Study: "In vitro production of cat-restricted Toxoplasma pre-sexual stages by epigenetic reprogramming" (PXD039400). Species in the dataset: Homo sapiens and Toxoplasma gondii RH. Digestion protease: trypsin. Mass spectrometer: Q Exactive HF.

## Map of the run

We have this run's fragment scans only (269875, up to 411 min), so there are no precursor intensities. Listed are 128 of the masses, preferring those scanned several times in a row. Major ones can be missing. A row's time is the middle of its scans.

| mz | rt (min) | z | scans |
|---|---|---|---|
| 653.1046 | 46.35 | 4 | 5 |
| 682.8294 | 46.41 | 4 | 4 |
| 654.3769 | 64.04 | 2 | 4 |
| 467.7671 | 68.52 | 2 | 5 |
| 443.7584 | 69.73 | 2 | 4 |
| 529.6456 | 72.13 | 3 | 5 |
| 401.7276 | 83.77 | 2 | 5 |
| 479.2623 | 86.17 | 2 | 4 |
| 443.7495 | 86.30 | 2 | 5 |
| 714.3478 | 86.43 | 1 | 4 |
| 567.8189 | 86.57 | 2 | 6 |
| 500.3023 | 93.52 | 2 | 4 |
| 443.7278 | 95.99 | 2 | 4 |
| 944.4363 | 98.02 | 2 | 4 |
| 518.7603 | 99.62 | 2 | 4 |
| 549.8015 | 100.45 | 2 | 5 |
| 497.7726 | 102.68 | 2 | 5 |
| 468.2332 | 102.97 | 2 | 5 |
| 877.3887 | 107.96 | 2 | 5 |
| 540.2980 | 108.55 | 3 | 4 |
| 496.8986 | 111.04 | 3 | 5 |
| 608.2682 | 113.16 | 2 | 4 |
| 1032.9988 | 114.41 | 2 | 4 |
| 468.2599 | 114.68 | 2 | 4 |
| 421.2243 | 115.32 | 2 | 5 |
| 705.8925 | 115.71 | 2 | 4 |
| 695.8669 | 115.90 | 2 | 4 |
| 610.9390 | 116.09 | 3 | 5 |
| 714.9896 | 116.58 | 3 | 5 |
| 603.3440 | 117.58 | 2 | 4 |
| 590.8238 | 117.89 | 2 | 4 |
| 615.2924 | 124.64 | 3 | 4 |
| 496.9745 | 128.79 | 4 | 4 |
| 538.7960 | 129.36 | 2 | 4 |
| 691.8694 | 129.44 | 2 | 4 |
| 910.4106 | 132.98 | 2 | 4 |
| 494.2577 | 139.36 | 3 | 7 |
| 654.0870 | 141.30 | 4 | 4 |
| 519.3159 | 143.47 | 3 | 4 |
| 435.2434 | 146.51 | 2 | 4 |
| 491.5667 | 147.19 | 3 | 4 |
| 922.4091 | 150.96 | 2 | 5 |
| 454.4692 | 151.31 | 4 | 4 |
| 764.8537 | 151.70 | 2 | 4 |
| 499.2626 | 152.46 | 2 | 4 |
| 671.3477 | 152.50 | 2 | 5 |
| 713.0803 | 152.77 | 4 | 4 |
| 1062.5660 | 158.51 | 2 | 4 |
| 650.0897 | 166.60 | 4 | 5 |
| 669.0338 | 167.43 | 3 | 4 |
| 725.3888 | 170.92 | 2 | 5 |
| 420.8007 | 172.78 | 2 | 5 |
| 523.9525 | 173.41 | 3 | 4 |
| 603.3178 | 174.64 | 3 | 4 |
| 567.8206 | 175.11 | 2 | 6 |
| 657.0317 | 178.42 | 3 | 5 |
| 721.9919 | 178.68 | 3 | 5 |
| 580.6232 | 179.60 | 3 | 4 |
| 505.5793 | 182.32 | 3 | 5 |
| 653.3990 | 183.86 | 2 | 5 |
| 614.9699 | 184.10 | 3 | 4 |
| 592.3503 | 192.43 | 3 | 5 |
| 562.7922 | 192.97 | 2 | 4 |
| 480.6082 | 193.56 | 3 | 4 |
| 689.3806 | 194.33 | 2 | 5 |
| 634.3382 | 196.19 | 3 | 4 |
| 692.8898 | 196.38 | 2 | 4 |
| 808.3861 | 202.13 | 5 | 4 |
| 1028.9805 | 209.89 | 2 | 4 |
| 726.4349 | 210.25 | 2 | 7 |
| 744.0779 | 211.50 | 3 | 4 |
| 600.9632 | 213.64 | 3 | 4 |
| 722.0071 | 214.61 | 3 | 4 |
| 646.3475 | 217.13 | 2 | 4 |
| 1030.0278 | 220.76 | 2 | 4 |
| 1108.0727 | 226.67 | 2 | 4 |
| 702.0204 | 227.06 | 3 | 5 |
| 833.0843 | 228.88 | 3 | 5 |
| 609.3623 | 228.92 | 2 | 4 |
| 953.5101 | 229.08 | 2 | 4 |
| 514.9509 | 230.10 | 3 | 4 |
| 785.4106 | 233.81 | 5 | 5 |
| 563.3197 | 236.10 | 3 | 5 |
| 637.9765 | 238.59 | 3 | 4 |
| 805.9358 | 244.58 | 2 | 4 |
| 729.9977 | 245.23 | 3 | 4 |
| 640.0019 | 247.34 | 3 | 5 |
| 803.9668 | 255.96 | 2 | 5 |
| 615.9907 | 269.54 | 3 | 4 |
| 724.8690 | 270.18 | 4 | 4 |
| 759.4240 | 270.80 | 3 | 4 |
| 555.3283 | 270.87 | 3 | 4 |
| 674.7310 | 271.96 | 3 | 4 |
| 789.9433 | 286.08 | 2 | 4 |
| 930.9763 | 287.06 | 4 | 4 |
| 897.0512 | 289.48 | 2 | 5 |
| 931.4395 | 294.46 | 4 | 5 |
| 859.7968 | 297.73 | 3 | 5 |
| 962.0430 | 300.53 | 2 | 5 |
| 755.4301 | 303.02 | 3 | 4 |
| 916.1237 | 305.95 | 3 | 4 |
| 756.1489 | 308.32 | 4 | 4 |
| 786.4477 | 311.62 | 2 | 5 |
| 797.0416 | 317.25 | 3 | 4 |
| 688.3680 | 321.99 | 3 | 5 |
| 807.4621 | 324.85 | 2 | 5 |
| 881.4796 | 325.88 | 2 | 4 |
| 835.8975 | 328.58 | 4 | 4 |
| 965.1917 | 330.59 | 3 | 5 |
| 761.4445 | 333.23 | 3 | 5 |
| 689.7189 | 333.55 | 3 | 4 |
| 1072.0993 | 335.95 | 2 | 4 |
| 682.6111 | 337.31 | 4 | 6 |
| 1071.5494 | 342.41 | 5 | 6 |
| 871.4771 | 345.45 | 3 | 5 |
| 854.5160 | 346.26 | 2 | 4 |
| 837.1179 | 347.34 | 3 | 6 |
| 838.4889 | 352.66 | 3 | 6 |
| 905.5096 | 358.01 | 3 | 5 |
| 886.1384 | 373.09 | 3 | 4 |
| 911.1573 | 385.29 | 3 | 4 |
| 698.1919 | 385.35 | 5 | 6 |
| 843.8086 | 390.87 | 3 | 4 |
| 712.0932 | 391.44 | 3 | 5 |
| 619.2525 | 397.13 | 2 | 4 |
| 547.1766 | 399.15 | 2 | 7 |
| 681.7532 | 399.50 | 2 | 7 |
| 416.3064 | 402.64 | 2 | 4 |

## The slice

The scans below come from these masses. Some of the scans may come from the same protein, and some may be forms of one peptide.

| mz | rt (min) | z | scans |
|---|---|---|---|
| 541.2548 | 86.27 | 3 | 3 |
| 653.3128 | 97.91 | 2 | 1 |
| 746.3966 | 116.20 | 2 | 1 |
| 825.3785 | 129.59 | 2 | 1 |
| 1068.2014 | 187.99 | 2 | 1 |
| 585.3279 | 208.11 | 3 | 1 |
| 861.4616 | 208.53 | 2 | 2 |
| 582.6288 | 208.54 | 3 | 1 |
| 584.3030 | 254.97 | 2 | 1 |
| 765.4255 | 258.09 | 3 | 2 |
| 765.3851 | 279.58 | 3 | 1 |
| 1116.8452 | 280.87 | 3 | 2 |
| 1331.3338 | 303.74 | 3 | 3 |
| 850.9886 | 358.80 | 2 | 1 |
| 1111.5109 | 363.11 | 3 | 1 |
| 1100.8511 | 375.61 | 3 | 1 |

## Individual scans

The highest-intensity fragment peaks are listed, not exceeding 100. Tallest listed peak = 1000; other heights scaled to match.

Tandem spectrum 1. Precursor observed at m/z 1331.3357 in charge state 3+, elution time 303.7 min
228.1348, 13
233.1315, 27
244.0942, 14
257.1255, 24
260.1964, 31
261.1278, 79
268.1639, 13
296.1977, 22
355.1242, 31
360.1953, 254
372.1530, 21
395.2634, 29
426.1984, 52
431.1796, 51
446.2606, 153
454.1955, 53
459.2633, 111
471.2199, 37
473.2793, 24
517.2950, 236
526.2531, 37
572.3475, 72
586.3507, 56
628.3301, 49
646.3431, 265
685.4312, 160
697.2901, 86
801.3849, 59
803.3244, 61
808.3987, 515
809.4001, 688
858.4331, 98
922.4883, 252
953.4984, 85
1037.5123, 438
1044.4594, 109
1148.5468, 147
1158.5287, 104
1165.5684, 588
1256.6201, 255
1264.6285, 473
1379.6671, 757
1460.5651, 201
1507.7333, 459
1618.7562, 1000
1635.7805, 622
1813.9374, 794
Ions assigned:
260.1964  y2
446.2606  y4
517.2950  y5
646.3431  y6
809.4001  y7
922.4883  y8
1037.5123  y9
1165.5684  y10
1264.6285  y11
1379.6671  y12
1507.7333  y13
1635.7805  y14
261.1278  b2
360.1953  b3
459.2633  b4
572.3475  b5
685.4312  b6
808.3987  b14++
1813.9374  b16
628.3301  y6-H2O
1148.5468  y10-NH3
1618.7562  y14-NH3
296.1977  b3-CH4SO
395.2634  b4-CH4SO
233.1315  a2
228.1348  internal VQ
244.0942  internal QD
257.1255  internal QQ
372.1530  internal QQD
431.1796  internal VSED
471.2199  internal VQQD
Interpretation: M(ox)LVVLLQGTREEDDVVSEDLVQQDVQDLYEAGELK (confidence 98%)

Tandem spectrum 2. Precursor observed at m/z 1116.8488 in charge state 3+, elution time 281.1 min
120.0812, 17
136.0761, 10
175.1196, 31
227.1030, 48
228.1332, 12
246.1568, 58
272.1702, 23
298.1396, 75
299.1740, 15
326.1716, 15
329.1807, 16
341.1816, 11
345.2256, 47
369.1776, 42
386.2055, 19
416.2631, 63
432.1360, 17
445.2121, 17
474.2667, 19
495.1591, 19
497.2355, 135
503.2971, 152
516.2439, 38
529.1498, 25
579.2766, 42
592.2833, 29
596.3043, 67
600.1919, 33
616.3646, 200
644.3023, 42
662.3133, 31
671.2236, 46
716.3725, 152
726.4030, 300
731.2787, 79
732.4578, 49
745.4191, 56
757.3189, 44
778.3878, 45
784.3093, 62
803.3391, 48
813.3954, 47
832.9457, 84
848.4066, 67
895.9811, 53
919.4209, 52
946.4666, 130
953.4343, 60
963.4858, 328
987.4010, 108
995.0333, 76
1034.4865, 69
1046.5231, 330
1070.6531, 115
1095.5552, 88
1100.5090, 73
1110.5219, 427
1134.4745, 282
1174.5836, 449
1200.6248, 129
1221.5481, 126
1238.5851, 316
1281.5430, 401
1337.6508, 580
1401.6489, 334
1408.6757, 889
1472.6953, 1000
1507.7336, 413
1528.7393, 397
Ions assigned:
175.1196  y1
246.1568  y2
345.2256  y3
416.2631  y4
503.2971  y5
745.4191  y7
963.4858  y8
1110.5219  y9
1238.5851  y10
1401.6489  y11
1472.6953  y12
1034.4865  y18++
731.2787  b8
987.4010  b11
1134.4745  b12
1281.5430  b13
946.4666  y8-NH3
1046.5231  y9-CH4SO
1174.5836  y10-CH4SO
1221.5481  y10-NH3
1337.6508  y11-CH4SO
784.3093  b9-H2O
227.1030  internal PE
228.1332  internal QV
298.1396  internal PEA
299.1740  internal AQV
329.1807  internal SAVA
369.1776  internal PEAA
445.2121  internal FPEA
495.1591  internal M(ox)W(diox)E
497.2355  internal PEAAQ
596.3043  internal PEAAQV
120.0812  F immonium
136.0761  Y immonium
Interpretation: LSGGDDDAAGQFFPEAAQVAYQM(ox)W(diox)ELSAVAR (confidence 90%)

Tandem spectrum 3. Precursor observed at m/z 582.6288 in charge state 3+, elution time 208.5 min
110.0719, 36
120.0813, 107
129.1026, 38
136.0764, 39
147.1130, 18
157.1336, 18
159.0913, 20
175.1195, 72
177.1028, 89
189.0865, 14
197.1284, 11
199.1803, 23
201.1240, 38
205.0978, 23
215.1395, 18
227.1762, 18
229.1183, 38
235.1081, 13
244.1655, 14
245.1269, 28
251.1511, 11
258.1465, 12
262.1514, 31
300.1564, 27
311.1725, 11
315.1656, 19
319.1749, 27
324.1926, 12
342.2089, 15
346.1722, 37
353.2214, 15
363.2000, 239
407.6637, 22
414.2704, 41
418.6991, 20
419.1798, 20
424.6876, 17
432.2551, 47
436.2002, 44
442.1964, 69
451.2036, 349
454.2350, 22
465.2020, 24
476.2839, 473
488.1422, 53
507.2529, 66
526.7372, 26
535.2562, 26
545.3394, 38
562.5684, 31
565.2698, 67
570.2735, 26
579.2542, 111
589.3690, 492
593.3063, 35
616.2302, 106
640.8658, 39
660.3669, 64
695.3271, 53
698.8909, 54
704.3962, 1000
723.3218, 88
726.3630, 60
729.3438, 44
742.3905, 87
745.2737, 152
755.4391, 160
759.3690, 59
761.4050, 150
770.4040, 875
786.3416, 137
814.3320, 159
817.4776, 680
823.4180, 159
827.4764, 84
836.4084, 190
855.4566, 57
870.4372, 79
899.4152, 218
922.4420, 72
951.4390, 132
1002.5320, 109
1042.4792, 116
Ions assigned:
175.1195  y1
262.1514  y2
363.2000  y3
476.2839  y4
589.3690  y5
704.3962  y6
817.4776  y7
205.0978  b2
488.1422  b5
616.2302  b6
745.2737  b7
465.2020  b9++
1042.4792  b10
579.2542  b11++
245.1269  y2-NH3
346.1722  y3-NH3
836.4084  y15-NH3++
177.1028  a2
189.0865  internal TS
197.1284  internal IT-H2O
199.1803  internal IL-CO
201.1240  internal LD-CO
215.1395  internal IT
227.1762  internal IL
229.1183  internal LD
258.1465  internal KE
120.0813  F immonium
Interpretation: GFGSDKEAILDIITSR and an aluminium ion in place of three protons (+23.958 Da), position not fixed by the fragments (confidence 90%)

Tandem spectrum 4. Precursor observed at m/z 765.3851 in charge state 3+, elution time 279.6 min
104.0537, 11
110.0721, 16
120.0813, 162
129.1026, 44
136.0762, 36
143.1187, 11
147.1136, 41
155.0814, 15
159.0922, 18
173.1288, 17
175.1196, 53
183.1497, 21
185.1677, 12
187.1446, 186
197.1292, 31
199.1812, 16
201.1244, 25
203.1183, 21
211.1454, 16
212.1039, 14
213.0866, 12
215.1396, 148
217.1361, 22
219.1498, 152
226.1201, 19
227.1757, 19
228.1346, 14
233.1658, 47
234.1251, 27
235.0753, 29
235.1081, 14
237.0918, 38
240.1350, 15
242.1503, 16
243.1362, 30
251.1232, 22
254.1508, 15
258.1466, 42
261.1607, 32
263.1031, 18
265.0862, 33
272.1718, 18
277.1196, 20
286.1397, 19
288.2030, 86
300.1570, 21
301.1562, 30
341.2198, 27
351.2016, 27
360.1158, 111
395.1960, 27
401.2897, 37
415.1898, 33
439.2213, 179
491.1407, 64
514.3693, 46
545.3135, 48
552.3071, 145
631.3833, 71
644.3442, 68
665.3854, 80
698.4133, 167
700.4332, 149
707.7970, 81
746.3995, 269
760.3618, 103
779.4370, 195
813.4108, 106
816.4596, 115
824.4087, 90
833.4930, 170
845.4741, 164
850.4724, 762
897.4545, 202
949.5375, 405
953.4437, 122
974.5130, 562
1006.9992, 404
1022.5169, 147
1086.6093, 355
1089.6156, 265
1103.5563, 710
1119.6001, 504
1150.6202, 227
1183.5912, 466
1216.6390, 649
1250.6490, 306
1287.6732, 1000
Ions assigned:
147.1136  y1
631.3833  y5
746.3995  y6
845.4741  y7
974.5130  y8
1103.5563  y9
1216.6390  y10
1287.6732  y11
644.3442  y11++
129.1026  y1-H2O
258.1466  y2-H2O
219.1498  a2
228.1346  internal GVA
300.1570  internal ELG
341.2198  internal LGVA
491.1407  internal MDDE
104.0537  M immonium
120.0813  F immonium
Interpretation: VFMDDELGVALEEVDNLKEK as its M+1 isotope (confidence 90%)

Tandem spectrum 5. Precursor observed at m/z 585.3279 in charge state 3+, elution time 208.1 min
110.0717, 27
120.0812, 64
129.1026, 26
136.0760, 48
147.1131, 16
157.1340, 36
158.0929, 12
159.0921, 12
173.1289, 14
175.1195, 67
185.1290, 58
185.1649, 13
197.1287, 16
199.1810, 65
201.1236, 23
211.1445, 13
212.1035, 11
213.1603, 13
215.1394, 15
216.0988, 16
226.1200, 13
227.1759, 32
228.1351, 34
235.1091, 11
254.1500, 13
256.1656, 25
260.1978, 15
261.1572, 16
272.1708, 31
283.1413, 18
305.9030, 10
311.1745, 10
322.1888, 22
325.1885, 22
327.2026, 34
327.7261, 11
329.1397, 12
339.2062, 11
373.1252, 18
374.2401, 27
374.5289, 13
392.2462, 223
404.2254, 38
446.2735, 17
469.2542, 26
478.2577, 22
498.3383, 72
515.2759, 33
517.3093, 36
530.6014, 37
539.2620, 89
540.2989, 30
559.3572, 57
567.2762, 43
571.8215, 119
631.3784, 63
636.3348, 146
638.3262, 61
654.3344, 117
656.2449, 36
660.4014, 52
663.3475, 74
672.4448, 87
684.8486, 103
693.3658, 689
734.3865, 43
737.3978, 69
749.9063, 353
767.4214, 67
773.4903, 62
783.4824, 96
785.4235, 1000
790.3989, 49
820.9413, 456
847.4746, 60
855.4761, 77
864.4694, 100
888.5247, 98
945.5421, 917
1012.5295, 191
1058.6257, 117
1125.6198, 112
Ions assigned:
175.1195  y1
498.3383  y4
327.7261  y5++
783.4824  y6
392.2462  y6++
515.2759  y8++
571.8215  y9++
636.3348  y10++
693.3658  y11++
749.9063  y12++
785.4235  y13++
820.9413  y14++
185.1290  b2
256.1656  b3
158.0929  y1-NH3
1012.5295  y8-NH3
1125.6198  y9-NH3
684.8486  y11-NH3++
157.1340  a2
199.1810  internal LL-CO
211.1445  internal PL
227.1759  internal LL
228.1351  internal LN
Interpretation: LAALNEIMDERPLLR (confidence 99%)

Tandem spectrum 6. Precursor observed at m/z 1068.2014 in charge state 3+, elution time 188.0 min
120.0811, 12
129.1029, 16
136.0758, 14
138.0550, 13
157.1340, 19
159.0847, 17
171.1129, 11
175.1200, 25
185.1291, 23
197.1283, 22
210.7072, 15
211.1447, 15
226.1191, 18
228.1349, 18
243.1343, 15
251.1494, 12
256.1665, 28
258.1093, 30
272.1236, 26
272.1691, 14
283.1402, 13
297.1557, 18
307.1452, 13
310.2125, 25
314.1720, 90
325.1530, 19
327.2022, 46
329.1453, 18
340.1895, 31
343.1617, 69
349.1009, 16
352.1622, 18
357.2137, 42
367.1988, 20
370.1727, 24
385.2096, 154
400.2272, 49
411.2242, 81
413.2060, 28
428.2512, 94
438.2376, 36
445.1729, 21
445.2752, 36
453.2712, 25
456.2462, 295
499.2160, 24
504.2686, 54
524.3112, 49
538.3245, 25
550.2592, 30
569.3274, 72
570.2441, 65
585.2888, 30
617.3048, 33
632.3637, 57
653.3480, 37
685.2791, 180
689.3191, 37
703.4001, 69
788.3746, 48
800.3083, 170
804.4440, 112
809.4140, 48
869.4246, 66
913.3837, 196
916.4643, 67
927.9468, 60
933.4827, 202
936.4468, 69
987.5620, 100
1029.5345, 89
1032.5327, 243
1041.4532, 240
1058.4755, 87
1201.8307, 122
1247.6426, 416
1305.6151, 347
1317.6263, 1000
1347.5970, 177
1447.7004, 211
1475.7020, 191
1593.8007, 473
Ions assigned:
504.2686  y4
632.3637  y5
703.4001  y6
804.4440  y7
933.4827  y8
1247.6426  y11
1593.8007  y14
1317.6263  y24++
185.1291  b2
314.1720  b3
385.2096  b4
456.2462  b5
569.3274  b6
129.1029  y1-H2O
357.2137  y3-H2O
916.4643  y8-NH3
367.1988  b4-H2O
438.2376  b5-H2O
157.1340  a2
428.2512  a5
211.1447  internal IP
228.1349  internal QV
243.1343  internal LE
256.1665  internal AAI
258.1093  internal QE
272.1236  internal EAA
329.1453  internal QEA
370.1727  internal PGSQ
499.2160  internal PGSQE
120.0811  F immonium
Interpretation: ALEAAIPGSQEADDLQFAQSQVETAKEEVK (confidence 90%)

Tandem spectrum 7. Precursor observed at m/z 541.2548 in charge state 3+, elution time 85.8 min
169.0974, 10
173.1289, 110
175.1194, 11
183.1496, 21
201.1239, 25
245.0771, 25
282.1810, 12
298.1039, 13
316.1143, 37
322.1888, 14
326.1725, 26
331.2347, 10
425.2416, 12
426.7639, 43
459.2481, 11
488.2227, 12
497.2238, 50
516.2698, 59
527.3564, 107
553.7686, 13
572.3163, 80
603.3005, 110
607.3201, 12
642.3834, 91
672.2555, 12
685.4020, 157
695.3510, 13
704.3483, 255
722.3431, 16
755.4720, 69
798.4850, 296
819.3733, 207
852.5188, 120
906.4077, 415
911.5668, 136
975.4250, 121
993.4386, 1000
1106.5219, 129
Ions assigned:
175.1194  y1
322.1888  y2
459.2481  y3
516.2698  y4
603.3005  y5
704.3483  y6
819.3733  y7
906.4077  y8
993.4386  y9
497.2238  y9++
1106.5219  y10
553.7686  y10++
201.1239  b2
975.4250  y9-H2O
488.2227  y9-H2O++
173.1289  a2
245.0771  internal ED
298.1039  internal EDA-H2O
316.1143  internal EDA
Interpretation: SLEDALSSDTSGHFR (confidence 99%)
Probably mixed in: APILISNVPR [z=2] - b2 169.0974, b3 282.1810, y5 572.3163, y6 685.4020, y7 798.4850, y8 911.5668

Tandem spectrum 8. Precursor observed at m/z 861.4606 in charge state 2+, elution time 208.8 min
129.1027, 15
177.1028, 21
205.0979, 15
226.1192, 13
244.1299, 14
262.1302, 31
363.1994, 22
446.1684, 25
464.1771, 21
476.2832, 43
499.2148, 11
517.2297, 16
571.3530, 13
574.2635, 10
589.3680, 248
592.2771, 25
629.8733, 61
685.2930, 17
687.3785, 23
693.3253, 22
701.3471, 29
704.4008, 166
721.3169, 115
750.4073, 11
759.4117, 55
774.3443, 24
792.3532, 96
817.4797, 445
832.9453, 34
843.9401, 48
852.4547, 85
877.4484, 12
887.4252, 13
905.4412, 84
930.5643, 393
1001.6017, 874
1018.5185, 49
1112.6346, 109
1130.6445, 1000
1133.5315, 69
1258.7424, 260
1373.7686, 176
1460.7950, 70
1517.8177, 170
Relative to scan 3, the neutral mass is about 23.96 Da lighter. Recurring here: that scan's b2, y3, y4, y5, y6 and y7. Shifted by that mass: that scan's b5 to 464.1771, b6 to 592.2771, b7 to 721.3169, b10 to 1018.5185.
Ions assigned:
363.1994  y3
476.2832  y4
589.3680  y5
704.4008  y6
817.4797  y7
930.5643  y8
1001.6017  y9
1130.6445  y10
1258.7424  y11
629.8733  y11++
1373.7686  y12
1460.7950  y13
1517.8177  y14
759.4117  y14++
832.9453  y15++
205.0979  b2
464.1771  b5
592.2771  b6
721.3169  b7
792.3532  b8
905.4412  b9
1018.5185  b10
571.3530  y5-H2O
1112.6346  y10-H2O
750.4073  y14-H2O++
446.1684  b5-H2O
574.2635  b6-H2O
774.3443  b8-H2O
887.4252  b9-H2O
177.1028  a2
693.3253  a7
877.4484  a9
852.4547  precursor-H2O++
244.1299  internal DK
Interpretation: GFGSDKEAILDIITSR (confidence 99%)

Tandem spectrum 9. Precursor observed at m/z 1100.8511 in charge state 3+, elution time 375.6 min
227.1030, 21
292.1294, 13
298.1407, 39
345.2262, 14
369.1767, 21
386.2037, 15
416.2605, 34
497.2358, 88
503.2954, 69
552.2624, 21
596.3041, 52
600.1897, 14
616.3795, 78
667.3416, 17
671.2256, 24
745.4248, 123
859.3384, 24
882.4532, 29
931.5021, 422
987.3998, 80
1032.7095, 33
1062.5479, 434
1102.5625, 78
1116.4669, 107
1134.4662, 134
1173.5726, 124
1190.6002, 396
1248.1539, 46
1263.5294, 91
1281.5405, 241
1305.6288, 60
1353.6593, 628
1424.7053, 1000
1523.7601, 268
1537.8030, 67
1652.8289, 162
Compared with scan 2, this peptide measures about 47.99 Da lighter. Shared peaks include scan 2's b11, b12, b13, y3, y4, y5 and y7. Shifted by that mass: scan 2's y9 to 1062.5479, y10 to 1190.6002, y11 to 1353.6593, y12 to 1424.7053.
Ions assigned:
345.2262  y3
416.2605  y4
503.2954  y5
616.3795  y6
745.4248  y7
931.5021  y8
1062.5479  y9
1190.6002  y10
1353.6593  y11
1424.7053  y12
1523.7601  y13
859.3384  b10
987.3998  b11
1134.4662  b12
1281.5405  b13
1173.5726  y10-NH3
1116.4669  b12-H2O
1263.5294  b13-H2O
227.1030  internal PE
292.1294  internal YQ
298.1407  internal PEA
369.1767  internal PEAA
497.2358  internal PEAAQ
596.3041  internal PEAAQV
Interpretation: LSGGDDDAAGQFFPEAAQVAYQMWELSAVAR (confidence 99%)

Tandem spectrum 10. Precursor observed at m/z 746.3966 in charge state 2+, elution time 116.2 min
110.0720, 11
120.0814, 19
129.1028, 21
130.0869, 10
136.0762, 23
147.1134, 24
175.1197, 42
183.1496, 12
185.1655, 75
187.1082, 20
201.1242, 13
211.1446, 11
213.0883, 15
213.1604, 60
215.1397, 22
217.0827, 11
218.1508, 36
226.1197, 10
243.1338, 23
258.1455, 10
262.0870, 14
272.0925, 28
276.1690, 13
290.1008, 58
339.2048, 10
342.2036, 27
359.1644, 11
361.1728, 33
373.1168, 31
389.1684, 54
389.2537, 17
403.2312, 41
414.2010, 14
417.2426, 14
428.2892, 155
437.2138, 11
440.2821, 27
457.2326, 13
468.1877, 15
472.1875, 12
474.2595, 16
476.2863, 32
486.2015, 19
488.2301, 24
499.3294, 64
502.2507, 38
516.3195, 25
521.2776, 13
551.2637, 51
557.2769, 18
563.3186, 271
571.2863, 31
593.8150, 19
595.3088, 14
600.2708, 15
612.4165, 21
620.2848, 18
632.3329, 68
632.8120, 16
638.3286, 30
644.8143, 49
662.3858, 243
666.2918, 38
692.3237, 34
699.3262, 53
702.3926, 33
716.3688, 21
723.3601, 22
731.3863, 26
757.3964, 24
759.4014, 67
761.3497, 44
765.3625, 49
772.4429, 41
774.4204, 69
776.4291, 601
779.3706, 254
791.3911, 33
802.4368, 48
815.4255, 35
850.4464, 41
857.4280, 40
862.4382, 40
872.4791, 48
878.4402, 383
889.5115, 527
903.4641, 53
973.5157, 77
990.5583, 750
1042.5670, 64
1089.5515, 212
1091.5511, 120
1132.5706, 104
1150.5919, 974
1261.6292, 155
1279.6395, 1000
Ions assigned:
175.1197  y1
276.1690  y2
389.2537  y3
476.2863  y4
563.3186  y5
662.3858  y6
776.4291  y7
889.5115  y8
990.5583  y9
1150.5919  y10
1279.6395  y11
213.1604  b2
342.2036  b3
716.3688  b6
759.4014  y7-NH3
872.4791  y8-NH3
1132.5706  y10-H2O
1261.6292  y11-H2O
185.1655  a2
187.1082  internal VS
201.1242  internal SL
215.1397  internal TL
243.1338  internal LE
262.0870  internal C(cam)T
Interpretation: VLEC(cam)TLNVSSLTR (confidence 99%)

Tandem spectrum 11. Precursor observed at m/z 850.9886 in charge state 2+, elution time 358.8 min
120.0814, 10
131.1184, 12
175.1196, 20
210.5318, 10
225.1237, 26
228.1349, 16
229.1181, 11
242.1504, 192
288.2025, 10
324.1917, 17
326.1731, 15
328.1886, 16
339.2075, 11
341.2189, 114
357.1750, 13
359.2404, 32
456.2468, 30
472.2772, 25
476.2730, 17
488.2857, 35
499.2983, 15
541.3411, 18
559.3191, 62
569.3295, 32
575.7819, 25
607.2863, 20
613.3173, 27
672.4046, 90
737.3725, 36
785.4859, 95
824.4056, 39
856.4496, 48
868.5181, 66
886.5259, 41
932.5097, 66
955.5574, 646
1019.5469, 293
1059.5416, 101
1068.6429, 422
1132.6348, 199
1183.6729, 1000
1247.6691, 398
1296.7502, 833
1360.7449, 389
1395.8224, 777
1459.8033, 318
Ions assigned:
175.1196  y1
288.2025  y2
359.2404  y3
488.2857  y4
559.3191  y5
672.4046  y6
785.4859  y7
932.5097  y8
1019.5469  y9
1132.6348  y10
1247.6691  y11
1360.7449  y12
1459.8033  y13
242.1504  b2
341.2189  b3
569.3295  b5
955.5574  y9-CH4SO
1068.6429  y10-CH4SO
1183.6729  y11-CH4SO
1296.7502  y12-CH4SO
1395.8224  y13-CH4SO
225.1237  b2-NH3
324.1917  b3-NH3
328.1886  internal VID
456.2468  internal QVID
Interpretation: IQVIDISM(ox)ILAEAIR (confidence 99%)

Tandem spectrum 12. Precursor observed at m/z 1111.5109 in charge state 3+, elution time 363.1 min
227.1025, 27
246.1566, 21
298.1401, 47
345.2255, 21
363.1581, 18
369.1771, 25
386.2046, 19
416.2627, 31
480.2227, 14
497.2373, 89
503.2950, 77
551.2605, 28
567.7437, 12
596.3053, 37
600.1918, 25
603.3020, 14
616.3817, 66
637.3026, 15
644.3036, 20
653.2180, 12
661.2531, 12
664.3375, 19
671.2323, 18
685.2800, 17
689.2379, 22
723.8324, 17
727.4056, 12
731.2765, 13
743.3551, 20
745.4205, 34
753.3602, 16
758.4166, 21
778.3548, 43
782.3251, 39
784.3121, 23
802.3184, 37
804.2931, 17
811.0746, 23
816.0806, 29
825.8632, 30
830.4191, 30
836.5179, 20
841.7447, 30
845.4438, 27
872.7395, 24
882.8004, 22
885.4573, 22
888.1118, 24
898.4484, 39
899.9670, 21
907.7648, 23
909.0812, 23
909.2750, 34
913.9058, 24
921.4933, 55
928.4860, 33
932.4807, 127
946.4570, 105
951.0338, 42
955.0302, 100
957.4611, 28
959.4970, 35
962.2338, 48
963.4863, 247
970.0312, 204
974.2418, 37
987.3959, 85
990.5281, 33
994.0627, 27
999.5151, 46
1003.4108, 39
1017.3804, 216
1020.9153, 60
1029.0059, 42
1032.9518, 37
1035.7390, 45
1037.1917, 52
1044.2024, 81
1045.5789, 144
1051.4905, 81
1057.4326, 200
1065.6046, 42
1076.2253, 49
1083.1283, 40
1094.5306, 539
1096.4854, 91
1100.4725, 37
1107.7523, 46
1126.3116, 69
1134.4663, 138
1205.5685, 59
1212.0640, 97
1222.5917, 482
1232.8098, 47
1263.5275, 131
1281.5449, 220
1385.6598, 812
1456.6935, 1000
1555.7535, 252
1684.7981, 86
Compared with scan 2, this peptide measures about 16.01 Da lighter. Shared peaks include scan 2's b12, b13, y2, y3, y4, y5, y7 and y8. Shifted by that mass: scan 2's y9 to 1094.5306, y10 to 1222.5917, y11 to 1385.6598, y12 to 1456.6935.
Ions assigned:
246.1566  y2
345.2255  y3
416.2627  y4
503.2950  y5
616.3817  y6
745.4205  y7
963.4863  y8
1094.5306  y9
1222.5917  y10
1385.6598  y11
1456.6935  y12
1555.7535  y13
731.2765  b8
802.3184  b9
987.3959  b11
1134.4663  b12
1281.5449  b13
727.4056  y7-H2O
946.4570  y8-NH3
1205.5685  y10-NH3
784.3121  b9-H2O
1263.5275  b13-H2O
227.1025  internal PE
298.1401  internal PEA
369.1771  internal PEAA
480.2227  internal GQFF
497.2373  internal PEAAQ
596.3053  internal PEAAQV
Interpretation: LSGGDDDAAGQFFPEAAQVAYQMW(diox)ELSAVAR (confidence 90%)

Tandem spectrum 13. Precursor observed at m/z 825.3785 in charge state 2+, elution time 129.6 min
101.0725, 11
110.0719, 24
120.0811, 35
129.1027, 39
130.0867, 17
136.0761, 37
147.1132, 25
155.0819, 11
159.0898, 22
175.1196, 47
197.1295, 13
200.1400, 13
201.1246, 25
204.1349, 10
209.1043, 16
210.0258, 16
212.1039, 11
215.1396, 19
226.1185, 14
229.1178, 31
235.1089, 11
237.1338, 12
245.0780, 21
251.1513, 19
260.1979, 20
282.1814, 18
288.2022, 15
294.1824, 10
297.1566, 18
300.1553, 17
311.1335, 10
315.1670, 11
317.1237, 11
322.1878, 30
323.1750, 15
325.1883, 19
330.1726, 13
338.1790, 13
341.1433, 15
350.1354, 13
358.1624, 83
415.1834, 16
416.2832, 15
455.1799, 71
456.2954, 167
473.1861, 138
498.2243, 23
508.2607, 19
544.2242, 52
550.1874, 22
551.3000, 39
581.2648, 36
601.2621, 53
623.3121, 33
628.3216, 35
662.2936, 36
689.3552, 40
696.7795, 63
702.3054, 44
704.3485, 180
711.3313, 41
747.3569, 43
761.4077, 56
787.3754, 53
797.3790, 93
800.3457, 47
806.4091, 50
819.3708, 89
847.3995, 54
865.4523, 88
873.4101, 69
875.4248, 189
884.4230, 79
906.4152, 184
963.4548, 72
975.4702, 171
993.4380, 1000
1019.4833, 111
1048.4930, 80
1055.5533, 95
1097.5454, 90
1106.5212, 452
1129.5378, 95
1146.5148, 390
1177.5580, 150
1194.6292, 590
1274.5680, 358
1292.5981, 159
Relative to scan 7, the neutral mass is about 28.00 Da heavier. Shared peaks include scan 7's y1, y2, y6, y7, y8, y9 and y10. Shifted by that mass: scan 7's b2 to 229.1178.
Ions assigned:
175.1196  y1
322.1878  y2
704.3485  y6
819.3708  y7
906.4152  y8
993.4380  y9
1106.5212  y10
1177.5580  y11
1292.5981  y12
711.3313  y13++
229.1178  b2
358.1624  b3
473.1861  b4
544.2242  b5
1274.5680  y12-H2O
702.3054  y13-H2O++
455.1799  b4-H2O
201.1246  a2
245.0780  internal ED
300.1553  internal DAL
110.0719  H immonium
120.0811  F immonium
Interpretation: (fo)-SLEDALSSDTSGHFR (confidence 65%); alternatively S(fo)LEDALSSDTSGHFR (confidence 25%)
The site of the modification is ambiguous.

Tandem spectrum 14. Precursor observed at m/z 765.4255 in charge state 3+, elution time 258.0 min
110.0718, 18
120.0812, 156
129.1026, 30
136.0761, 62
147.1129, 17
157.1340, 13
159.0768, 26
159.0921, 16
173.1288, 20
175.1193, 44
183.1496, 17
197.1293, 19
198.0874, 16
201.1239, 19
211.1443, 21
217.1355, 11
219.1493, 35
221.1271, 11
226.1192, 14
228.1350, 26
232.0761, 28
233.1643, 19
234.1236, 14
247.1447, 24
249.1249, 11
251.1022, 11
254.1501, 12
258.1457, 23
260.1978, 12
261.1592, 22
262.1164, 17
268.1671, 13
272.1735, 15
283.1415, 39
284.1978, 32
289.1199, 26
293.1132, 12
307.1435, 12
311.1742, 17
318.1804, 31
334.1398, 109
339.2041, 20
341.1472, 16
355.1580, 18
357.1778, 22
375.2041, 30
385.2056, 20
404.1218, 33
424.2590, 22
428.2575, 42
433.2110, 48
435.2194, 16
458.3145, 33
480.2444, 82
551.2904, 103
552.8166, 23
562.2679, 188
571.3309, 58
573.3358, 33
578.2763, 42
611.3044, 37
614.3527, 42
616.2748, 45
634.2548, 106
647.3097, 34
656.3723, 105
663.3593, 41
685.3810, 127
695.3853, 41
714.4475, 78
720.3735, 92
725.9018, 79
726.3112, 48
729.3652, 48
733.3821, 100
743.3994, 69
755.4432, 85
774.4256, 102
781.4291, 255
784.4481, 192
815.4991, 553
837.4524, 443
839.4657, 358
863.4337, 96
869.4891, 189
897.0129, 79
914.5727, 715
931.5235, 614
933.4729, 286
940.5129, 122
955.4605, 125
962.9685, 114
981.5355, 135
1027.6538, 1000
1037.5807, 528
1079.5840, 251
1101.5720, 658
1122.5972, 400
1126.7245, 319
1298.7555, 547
Ions assigned:
147.1129  y1
480.2444  y4
837.4524  y7
1079.5840  y9
725.9018  y12++
839.4657  y14++
931.5235  y16++
334.1398  b3
433.2110  b4
981.5355  b17++
129.1026  y1-H2O
781.4291  y13-NH3++
159.0768  a2
284.1978  internal VAI
318.1804  internal AFV
428.2575  internal K(cam)NK
120.0812  F immonium
Interpretation: DAFVAIVQSVK(cam)NKPLFFADK (confidence 35%)

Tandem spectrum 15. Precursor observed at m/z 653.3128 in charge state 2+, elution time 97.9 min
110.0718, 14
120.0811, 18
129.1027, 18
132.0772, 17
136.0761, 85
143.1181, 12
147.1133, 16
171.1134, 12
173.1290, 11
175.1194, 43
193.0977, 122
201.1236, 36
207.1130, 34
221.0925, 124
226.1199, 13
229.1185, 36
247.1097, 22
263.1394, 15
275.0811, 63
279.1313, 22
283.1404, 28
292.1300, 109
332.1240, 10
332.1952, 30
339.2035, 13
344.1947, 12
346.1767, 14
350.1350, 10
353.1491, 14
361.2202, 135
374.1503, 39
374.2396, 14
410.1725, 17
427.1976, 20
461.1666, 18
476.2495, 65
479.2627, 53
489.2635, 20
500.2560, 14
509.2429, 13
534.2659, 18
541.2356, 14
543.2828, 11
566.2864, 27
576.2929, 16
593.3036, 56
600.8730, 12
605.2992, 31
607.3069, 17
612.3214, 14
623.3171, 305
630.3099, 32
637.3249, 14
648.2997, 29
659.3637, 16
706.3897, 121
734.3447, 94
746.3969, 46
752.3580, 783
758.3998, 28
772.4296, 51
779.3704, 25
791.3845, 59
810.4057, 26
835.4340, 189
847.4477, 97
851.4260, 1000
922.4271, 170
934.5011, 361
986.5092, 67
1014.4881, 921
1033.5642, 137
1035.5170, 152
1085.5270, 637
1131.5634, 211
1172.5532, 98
Ions assigned:
175.1194  y1
361.2202  y3
476.2495  y4
623.3171  y5
752.3580  y6
851.4260  y7
1014.4881  y8
1085.5270  y9
221.0925  b2
292.1300  b3
344.1947  y3-NH3
605.2992  y5-H2O
734.3447  y6-H2O
534.2659  y9-H2O++
193.0977  a2
201.1236  internal VE-CO
229.1185  internal VE
263.1394  internal YV
332.1240  internal FDS-H2O
350.1350  internal FDS
120.0811  F immonium
136.0761  Y immonium
Interpretation: GYAYVEFDSVR (confidence 99%)

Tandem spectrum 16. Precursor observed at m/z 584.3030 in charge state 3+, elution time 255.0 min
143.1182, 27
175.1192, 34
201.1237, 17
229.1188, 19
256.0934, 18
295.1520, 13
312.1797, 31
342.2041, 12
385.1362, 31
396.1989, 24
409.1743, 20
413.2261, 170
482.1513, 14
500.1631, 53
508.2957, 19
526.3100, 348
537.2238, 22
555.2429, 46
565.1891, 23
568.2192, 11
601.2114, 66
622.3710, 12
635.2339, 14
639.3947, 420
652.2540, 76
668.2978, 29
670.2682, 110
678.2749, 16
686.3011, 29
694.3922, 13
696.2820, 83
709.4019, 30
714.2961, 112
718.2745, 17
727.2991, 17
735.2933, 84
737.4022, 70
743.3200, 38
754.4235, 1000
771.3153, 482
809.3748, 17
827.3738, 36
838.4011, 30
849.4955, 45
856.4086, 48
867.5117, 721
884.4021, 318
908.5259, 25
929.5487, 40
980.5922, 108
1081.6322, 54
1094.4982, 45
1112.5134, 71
Ions assigned:
175.1192  y1
312.1797  y2
413.2261  y3
526.3100  y4
639.3947  y5
754.4235  y6
867.5117  y7
980.5922  y8
1081.6322  y9
555.2429  b6
670.2682  b7
771.3153  b8
884.4021  b9
1112.5134  b11
295.1520  y2-NH3
396.1989  y3-NH3
508.2957  y4-H2O
622.3710  y5-NH3
737.4022  y6-NH3
849.4955  y7-H2O
652.2540  b7-H2O
1094.4982  b11-H2O
143.1182  a2
743.3200  a8
856.4086  a9
201.1237  internal ID-CO
229.1188  internal ID
256.0934  internal GT(-h2o)D
342.2041  internal IID
385.1362  internal GT(-h2o)DE
Interpretation: GLGT(-h2o)DEDTIIDIITHR (confidence 70%); alternatively GLGTD(-h2o)EDTIIDIITHR (confidence 10%); alternatively GLGTDE(-h2o)DTIIDIITHR (confidence 5%)
The site of the modification is ambiguous.

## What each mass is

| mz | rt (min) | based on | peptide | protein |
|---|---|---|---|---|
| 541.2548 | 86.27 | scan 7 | SLEDALSSDTSGHFR | ANXA6 |
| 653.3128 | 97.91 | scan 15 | GYAYVEFDSVR | RNA recognition motif domain-containing protein (B9PZ61) |
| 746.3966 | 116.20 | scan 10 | VLEC(cam)TLNVSSLTR | RNA recognition motif domain-containing protein (B9PZ61) |
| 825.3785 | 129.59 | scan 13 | (fo)-SLEDALSSDTSGHFR (site uncertain) | ANXA6 |
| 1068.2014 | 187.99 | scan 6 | ALEAAIPGSQEADDLQFAQSQVETAKEEVK | Chaperone dnaJ, related protein (A0A7J6K481) |
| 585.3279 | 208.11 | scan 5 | LAALNEIMDERPLLR | Chaperone dnaJ, related protein (A0A7J6K481) |
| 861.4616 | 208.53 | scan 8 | GFGSDKEAILDIITSR | ANXA6 |
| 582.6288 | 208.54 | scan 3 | GFGSDKEAILDIITSR + an aluminium ion in place of three protons (+23.958 Da) (site open) | ANXA6 |
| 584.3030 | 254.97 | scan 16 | GLGT(-h2o)DEDTIIDIITHR (site uncertain) | ANXA6 |
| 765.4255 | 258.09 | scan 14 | DAFVAIVQSVK(cam)NKPLFFADK (only a guess) | ANXA6, if the peptide is right |
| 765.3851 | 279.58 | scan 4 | VFMDDELGVALEEVDNLKEK as its M+1 isotope | Chaperone dnaJ, related protein (A0A7J6K481) |
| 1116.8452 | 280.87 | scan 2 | LSGGDDDAAGQFFPEAAQVAYQM(ox)W(diox)ELSAVAR | ANXA6 |
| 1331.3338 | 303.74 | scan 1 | M(ox)LVVLLQGTREEDDVVSEDLVQQDVQDLYEAGELK | ANXA6 |
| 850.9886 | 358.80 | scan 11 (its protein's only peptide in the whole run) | IQVIDISM(ox)ILAEAIR | PRPS1 (or a close relative) (rests on one peptide) |
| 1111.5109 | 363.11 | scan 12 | LSGGDDDAAGQFFPEAAQVAYQMW(diox)ELSAVAR | ANXA6 |
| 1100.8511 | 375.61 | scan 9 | LSGGDDDAAGQFFPEAAQVAYQMWELSAVAR | ANXA6 |

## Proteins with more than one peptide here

- Scans 1, 2, 3, 7, 8, 9, 12, 13 and 16: 5 peptides of Annexin A6 (ANXA6, P08133, Homo sapiens). These scans cover residues 35-50, 157-191, 320-350, 378-393 and 484-498 of its 673 residues. Scan 14 may belong here too.
- Scans 4, 5 and 6: 3 peptides of Chaperone dnaJ, related protein (TGRH88_072920, A0A7J6K481, Toxoplasma gondii). These scans cover residues 374-388, 692-721 and 726-745 of its 804 residues.
- Scans 10 and 15: 2 peptides of RNA recognition motif domain-containing protein (BN1205_108070, B9PZ61, Toxoplasma gondii). These scans cover residues 4-16 and 49-59 of its 189 residues.